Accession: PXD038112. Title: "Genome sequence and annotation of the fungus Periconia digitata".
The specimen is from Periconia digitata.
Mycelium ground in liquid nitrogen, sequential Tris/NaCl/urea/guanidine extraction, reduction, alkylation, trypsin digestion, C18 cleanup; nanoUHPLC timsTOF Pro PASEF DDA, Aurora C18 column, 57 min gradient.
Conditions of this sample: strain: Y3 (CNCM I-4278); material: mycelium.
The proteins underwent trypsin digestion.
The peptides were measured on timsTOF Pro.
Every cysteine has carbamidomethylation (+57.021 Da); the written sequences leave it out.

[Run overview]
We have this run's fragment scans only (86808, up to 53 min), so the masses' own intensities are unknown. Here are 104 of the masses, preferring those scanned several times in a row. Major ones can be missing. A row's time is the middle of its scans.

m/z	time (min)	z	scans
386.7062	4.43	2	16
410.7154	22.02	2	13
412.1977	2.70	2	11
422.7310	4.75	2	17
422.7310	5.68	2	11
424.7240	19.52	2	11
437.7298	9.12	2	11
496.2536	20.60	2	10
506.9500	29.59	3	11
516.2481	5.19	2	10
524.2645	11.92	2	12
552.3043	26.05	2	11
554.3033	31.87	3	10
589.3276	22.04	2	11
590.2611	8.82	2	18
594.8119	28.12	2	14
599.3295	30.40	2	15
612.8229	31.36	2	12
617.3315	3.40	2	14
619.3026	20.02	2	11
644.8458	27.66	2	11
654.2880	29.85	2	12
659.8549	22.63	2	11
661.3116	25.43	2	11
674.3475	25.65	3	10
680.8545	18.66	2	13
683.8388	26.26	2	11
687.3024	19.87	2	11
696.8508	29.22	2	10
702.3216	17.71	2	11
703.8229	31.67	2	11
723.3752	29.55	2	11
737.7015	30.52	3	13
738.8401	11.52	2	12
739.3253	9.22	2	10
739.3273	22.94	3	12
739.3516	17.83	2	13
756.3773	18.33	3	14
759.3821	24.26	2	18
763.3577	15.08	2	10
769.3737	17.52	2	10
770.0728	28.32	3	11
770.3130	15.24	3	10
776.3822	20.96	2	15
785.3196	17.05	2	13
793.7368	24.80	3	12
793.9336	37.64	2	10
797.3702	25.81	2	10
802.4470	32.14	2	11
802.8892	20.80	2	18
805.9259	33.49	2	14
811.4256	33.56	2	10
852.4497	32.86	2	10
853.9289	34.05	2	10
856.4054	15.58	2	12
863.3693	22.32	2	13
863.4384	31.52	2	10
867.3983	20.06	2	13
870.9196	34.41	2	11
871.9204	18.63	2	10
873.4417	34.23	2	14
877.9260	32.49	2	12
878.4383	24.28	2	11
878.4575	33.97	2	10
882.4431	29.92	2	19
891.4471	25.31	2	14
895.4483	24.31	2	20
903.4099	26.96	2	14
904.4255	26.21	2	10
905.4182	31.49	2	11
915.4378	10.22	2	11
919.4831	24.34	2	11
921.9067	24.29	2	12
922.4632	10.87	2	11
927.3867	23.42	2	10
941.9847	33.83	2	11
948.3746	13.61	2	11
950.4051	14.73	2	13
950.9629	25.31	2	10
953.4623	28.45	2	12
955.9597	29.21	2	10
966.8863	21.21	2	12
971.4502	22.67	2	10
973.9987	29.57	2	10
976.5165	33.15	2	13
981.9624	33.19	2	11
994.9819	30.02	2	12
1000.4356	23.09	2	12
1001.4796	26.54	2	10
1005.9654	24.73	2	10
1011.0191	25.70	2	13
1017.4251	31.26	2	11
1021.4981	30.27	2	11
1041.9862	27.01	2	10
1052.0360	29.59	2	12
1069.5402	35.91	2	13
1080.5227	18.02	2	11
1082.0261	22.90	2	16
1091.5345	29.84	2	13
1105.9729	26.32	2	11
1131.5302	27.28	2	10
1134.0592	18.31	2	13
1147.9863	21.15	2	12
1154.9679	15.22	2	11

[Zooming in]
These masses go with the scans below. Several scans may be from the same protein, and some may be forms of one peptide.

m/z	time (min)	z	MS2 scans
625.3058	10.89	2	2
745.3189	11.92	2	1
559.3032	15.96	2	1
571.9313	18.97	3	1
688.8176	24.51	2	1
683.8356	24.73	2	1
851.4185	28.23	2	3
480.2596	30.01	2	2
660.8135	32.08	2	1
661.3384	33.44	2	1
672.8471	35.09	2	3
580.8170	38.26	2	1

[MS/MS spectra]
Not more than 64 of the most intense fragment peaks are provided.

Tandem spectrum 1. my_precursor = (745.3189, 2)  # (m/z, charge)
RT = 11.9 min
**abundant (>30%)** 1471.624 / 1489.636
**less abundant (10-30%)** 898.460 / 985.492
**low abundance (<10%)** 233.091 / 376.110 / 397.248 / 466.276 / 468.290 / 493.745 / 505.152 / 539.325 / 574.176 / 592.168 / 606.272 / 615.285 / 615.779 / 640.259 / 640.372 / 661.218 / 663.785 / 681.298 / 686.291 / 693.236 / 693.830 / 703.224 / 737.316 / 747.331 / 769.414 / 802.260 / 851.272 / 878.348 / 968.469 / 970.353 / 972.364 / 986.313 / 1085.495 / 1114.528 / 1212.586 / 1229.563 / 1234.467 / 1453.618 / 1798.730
Assignments: 397.248 y(3), 468.290 y(4), 539.325 y(5), 640.372 y(6), 769.414 y(7), 898.460 y(8), 985.492 y(9), 1114.528 y(10), 1229.563 y(11), 615.285 y(11)++, 376.110 b(3), 505.152 b(4), 968.469 y(9)-NH3, 606.272 y(11)-H2O++, 574.176 b(5)-H2O, 703.224 b(6)-H2O, 233.091 a(2), 1489.636 precursor
Top candidate: EMDESEETAAHIK, 99%

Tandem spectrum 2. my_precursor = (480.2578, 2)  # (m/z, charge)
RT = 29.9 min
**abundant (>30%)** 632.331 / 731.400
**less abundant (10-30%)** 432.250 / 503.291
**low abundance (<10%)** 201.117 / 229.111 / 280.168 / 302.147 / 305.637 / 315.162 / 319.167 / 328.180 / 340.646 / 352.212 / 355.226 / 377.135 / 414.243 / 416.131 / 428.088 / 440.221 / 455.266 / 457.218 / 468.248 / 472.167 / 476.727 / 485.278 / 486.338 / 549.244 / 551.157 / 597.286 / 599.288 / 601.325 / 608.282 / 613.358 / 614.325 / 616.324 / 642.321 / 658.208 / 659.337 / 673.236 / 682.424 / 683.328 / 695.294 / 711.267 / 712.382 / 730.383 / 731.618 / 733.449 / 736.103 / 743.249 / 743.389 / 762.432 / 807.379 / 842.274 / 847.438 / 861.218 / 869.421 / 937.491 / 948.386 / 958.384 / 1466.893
Assignments: 319.167 y(3), 432.250 y(4), 503.291 y(5), 632.331 y(6), 731.400 y(7), 328.180 b(3), 457.218 b(4), 302.147 y(3)-NH3, 414.243 y(4)-H2O, 485.278 y(5)-H2O, 614.325 y(6)-H2O
Top candidate: DLVEALSGR, 99%

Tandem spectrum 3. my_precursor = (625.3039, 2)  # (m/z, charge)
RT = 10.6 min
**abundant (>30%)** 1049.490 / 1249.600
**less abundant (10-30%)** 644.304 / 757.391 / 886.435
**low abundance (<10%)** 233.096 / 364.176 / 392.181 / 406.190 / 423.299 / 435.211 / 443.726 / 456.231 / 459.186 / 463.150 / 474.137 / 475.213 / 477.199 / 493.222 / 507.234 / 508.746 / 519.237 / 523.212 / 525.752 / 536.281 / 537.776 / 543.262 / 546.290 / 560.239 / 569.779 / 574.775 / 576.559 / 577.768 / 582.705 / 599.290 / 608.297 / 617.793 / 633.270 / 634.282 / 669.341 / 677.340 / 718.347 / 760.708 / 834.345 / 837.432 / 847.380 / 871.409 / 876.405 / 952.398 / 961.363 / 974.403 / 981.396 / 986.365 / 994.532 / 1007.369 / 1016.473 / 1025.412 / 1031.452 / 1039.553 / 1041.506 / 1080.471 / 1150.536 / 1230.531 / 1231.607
Assignments: 456.231 y(4), 543.262 y(5), 644.304 y(6), 757.391 y(7), 886.435 y(8), 443.726 y(8)++, 1049.490 y(9), 493.222 b(4), 435.211 y(8)-NH3++, 475.213 b(4)-H2O, 392.181 internal VYE
Top candidate: TVYEITSSHGR, 99%

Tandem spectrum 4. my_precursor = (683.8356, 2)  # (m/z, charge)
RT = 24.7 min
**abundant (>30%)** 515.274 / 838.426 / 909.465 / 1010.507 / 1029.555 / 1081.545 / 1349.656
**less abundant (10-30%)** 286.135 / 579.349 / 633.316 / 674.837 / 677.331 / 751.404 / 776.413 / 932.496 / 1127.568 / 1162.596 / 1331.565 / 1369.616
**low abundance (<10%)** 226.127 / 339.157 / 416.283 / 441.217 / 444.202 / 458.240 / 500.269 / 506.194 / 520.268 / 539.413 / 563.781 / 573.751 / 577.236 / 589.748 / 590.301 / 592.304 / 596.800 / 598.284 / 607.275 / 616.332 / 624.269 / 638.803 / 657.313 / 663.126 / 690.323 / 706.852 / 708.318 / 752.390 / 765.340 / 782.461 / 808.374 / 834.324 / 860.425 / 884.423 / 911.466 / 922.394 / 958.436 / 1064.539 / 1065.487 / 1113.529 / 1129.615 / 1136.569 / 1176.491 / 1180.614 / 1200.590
Assignments: 416.283 y(4), 579.349 y(5), 751.404 y(7), 838.426 y(8), 909.465 y(9), 1010.507 y(10), 1081.545 y(11), 1180.614 y(12), 286.135 b(3), 1064.539 y(11)-NH3, 1162.596 y(12)-H2O, 598.284 b(7)-H2O, 674.837 precursor-H2O++
Top candidate: DAVATASGDYLVGK, 99%

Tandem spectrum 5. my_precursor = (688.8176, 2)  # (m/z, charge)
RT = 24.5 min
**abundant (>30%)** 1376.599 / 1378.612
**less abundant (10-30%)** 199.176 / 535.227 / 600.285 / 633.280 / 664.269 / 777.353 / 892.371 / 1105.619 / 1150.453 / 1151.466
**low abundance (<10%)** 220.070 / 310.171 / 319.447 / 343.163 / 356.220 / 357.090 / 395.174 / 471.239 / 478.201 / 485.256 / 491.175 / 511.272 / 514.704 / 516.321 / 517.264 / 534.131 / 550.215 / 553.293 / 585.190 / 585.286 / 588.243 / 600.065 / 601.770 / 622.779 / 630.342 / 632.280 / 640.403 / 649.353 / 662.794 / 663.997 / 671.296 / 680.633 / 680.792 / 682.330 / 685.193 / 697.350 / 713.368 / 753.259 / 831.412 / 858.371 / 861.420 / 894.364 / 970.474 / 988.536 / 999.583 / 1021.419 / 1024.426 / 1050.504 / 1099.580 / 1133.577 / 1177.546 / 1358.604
Assignments: 535.227 y(4), 664.269 y(5), 777.353 y(6), 892.371 y(7), 1021.419 y(8), 1150.453 y(9), 632.280 y(10)++, 356.220 b(3), 485.256 b(4), 600.285 b(5), 713.368 b(6)
Top candidate: LLEEDIEEACR, 99%

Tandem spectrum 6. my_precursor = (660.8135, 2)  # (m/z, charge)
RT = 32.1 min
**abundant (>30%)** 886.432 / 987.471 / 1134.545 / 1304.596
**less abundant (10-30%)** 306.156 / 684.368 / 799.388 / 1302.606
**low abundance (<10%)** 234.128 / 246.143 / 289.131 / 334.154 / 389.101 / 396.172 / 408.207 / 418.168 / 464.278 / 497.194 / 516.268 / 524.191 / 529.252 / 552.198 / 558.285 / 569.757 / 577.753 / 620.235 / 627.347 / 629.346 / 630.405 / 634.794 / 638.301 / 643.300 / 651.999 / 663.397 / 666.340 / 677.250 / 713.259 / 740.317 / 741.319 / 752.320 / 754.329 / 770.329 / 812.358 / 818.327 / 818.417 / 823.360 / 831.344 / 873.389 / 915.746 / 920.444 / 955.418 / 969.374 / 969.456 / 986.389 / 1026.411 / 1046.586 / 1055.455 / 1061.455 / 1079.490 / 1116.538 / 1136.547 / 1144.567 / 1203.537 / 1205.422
Assignments: 464.278 y(4), 627.347 y(5), 684.368 y(6), 799.388 y(7), 886.432 y(8), 987.471 y(9), 1134.545 y(10), 334.154 b(2), 969.456 y(9)-H2O, 1116.538 y(10)-H2O, 986.389 b(8)-H2O, 306.156 a(2)
Top candidate: WFTSDGYFVAK, 99%

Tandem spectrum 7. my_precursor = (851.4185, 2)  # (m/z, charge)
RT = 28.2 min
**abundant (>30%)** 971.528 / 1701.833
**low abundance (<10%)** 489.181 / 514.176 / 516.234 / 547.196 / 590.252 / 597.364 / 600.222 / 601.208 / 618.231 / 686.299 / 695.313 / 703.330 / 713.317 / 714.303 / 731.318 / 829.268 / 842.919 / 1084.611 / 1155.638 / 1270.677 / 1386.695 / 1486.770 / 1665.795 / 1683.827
Assignments: 597.364 y(5), 971.528 y(8), 1084.611 y(9), 1155.638 y(10), 1270.677 y(11), 1486.770 y(13), 547.196 b(5), 618.231 b(6), 731.318 b(7), 600.222 b(6)-H2O, 601.208 b(6)-NH3, 713.317 b(7)-H2O, 714.303 b(7)-NH3, 842.919 precursor-NH3++, 1701.833 precursor
Top candidate: NTTDDALPNYLHSLK, 90%

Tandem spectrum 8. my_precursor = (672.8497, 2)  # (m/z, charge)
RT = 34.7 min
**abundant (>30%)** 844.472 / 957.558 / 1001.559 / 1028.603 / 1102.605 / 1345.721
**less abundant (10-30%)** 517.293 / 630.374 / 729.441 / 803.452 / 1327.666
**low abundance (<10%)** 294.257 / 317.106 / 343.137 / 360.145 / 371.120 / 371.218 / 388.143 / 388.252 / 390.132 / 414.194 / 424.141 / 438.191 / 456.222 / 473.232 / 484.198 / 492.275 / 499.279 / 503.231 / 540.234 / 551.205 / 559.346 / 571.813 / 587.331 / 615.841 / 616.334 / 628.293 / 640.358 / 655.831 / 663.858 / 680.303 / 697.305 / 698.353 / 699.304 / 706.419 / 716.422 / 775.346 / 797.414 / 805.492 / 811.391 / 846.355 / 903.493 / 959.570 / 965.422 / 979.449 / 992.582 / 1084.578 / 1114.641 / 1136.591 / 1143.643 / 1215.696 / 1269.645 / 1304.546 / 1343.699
Assignments: 388.252 y(3), 517.293 y(4), 630.374 y(5), 729.441 y(6), 844.472 y(7), 957.558 y(8), 1028.603 y(9), 571.813 y(10)++, 317.106 b(3), 388.143 b(4), 499.279 y(4)-H2O, 371.120 b(4)-NH3, 484.198 b(5)-NH3, 697.305 b(7)-H2O, 811.391 b(8)-NH3, 360.145 a(4), 414.194 internal DNAI
Top candidate: SDNAIDVLEQLK, 99%

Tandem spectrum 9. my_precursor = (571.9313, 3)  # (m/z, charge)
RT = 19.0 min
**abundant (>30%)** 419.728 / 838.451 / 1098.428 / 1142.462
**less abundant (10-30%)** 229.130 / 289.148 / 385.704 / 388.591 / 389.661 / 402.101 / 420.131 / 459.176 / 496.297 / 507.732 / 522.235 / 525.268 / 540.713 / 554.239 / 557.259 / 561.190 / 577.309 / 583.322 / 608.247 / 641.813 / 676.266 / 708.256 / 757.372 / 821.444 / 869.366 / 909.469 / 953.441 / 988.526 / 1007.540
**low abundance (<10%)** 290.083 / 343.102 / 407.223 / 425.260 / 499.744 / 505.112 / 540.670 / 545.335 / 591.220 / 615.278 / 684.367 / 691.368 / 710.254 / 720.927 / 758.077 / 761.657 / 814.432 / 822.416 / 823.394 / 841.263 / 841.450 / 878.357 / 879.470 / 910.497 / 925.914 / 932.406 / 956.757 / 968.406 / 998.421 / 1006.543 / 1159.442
Assignments: 425.260 y(3), 496.297 y(4), 583.322 y(5), 684.367 y(6), 838.451 y(8), 419.728 y(8)++, 1006.543 y(10), 577.309 y(11)++, 757.372 y(14)++, 561.190 b(5), 708.256 b(6), 988.526 y(10)-H2O
Top candidate: AEACEFPAPGTSAIHR, 99%

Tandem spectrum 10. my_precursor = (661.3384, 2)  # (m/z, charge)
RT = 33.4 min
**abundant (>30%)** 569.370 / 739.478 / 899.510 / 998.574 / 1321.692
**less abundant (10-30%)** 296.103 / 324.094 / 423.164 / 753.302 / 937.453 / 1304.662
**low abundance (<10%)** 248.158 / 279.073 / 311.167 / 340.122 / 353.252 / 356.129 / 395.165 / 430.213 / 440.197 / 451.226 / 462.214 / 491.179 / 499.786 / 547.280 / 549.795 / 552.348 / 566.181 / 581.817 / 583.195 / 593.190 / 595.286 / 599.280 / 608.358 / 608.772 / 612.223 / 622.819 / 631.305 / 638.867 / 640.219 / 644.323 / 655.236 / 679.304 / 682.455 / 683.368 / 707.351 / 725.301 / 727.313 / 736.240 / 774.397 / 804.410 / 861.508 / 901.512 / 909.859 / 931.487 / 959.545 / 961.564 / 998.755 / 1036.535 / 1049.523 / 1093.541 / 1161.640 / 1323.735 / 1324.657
Assignments: 569.370 y(5), 682.455 y(6), 739.478 y(7), 899.510 y(8), 998.574 y(9), 499.786 y(9)++, 1161.640 y(10), 324.094 b(2), 423.164 b(3), 583.195 b(4), 640.219 b(5), 753.302 b(6), 552.348 y(5)-NH3, 296.103 a(2), 395.165 a(3), 612.223 a(5), 725.301 a(6)
Top candidate: CYVCGLPLLAR, 99%

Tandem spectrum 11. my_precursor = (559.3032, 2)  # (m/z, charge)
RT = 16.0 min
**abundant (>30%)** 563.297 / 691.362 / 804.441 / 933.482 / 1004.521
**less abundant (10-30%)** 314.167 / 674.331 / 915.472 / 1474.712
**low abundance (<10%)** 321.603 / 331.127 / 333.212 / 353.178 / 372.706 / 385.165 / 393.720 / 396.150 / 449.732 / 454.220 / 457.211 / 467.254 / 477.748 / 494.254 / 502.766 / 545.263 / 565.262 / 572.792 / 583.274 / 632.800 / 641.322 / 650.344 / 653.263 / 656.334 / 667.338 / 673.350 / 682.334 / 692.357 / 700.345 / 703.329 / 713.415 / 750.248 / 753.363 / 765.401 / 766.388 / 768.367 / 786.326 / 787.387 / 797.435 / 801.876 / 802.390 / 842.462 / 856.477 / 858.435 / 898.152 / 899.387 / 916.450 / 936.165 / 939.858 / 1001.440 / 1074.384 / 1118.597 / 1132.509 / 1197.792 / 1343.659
Assignments: 333.212 y(3), 563.297 y(5), 691.362 y(6), 804.441 y(7), 933.482 y(8), 467.254 y(8)++, 1004.521 y(9), 502.766 y(9)++, 314.167 b(3), 673.350 y(6)-H2O, 674.331 y(6)-NH3, 393.720 y(7)-H2O++, 915.472 y(8)-H2O, 916.450 y(8)-NH3, 494.254 y(9)-NH3++, 768.367 b(7)-NH3
Top candidate: IAELQTEVSK, 99%

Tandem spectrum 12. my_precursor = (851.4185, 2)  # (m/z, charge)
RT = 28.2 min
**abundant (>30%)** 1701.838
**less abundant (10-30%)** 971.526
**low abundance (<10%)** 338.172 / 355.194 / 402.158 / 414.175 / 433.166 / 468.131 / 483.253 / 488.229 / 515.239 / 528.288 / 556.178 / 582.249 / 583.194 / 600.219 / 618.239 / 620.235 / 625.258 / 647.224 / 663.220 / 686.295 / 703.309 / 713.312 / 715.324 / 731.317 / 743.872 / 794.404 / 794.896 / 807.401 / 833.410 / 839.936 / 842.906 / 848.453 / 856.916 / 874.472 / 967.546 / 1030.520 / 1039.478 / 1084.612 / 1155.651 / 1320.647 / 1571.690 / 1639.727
Same precursor as scan 7 and at about the same time. Recurring here: scan 7's b(6), b(7), y(8), y(9) and y(10).
Assignments: 874.472 y(7), 971.526 y(8), 1084.612 y(9), 1155.651 y(10), 743.872 y(13)++, 794.404 y(14)++, 618.239 b(6), 731.317 b(7), 600.219 b(6)-H2O, 713.312 b(7)-H2O, 842.906 precursor-NH3++, 1701.838 precursor
Top candidate: NTTDDALPNYLHSLK, 90%

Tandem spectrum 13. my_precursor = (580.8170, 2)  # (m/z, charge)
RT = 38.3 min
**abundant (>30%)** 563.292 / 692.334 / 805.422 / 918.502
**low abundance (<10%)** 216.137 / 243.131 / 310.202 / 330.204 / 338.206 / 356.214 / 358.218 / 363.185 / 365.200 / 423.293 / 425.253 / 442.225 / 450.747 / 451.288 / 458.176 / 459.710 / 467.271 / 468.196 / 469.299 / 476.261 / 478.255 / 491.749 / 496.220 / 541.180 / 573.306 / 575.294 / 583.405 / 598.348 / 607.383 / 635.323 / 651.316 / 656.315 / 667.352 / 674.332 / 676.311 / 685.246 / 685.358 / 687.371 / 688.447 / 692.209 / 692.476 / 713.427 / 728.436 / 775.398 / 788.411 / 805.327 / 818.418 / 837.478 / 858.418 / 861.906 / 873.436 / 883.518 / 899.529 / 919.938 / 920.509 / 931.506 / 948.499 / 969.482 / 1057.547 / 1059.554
Assignments: 363.185 y(3), 476.261 y(4), 563.292 y(5), 692.334 y(6), 805.422 y(7), 918.502 y(8), 243.131 b(2), 356.214 b(3), 469.299 b(4), 598.348 b(5), 674.332 y(6)-H2O, 450.747 y(8)-H2O++, 338.206 b(3)-H2O, 451.288 b(4)-H2O, 667.352 b(6)-H2O
Top candidate: ELLIESLMGR, 99%

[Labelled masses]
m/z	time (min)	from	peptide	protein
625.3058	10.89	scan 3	TVYEITSSHGR	Pep3/Vps18/deep orange domain-containing protein (A0A9W4XQL4)
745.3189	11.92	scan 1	EMDESEETAAHIK	Pep3/Vps18/deep orange domain-containing protein (A0A9W4XQL4)
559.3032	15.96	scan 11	IAELQTEVSK	Pep3/Vps18/deep orange domain-containing protein (A0A9W4XQL4)
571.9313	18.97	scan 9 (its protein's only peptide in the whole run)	AEACEFPAPGTSAIHR	Zn(2)-C6 fungal-type domain-containing protein (A0A9W4XH16) (rests on one peptide)
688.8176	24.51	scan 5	LLEEDIEEACR	Annexin (A0A9W4UKR4)
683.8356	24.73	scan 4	DAVATASGDYLVGK	Pep3/Vps18/deep orange domain-containing protein (A0A9W4XQL4)
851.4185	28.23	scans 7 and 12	NTTDDALPNYLHSLK	Signal peptidase complex subunit 2 (A0A9W4UBT8)
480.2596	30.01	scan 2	DLVEALSGR	Annexin (A0A9W4UKR4)
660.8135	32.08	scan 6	WFTSDGYFVAK	Signal peptidase complex subunit 2 (A0A9W4UBT8)
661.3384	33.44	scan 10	CYVCGLPLLAR	Pep3/Vps18/deep orange domain-containing protein (A0A9W4XQL4)
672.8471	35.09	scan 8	SDNAIDVLEQLK	Signal peptidase complex subunit 2 (A0A9W4UBT8)
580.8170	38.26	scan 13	ELLIESLMGR	Annexin (A0A9W4UKR4)

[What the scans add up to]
- Scans 1, 3, 4, 10 and 11: 5 peptides of Pep3/Vps18/deep orange domain-containing protein (PDIGIT_LOCUS6913, A0A9W4XQL4). These scans cover residues 426-439, 554-564, 837-849, 868-878 and 910-919 of its 969 residues.
- Scans 2, 5 and 13: 3 peptides of Annexin (PDIGIT_LOCUS9928, A0A9W4UKR4). These scans cover residues 479-487, 569-578 and 789-799 of its 813 residues.
- Scans 6, 7, 8 and 12: 3 peptides of Signal peptidase complex subunit 2 (PDIGIT_LOCUS5131, A0A9W4UBT8). These scans cover residues 17-31, 149-159 and 198-209 of its 225 residues.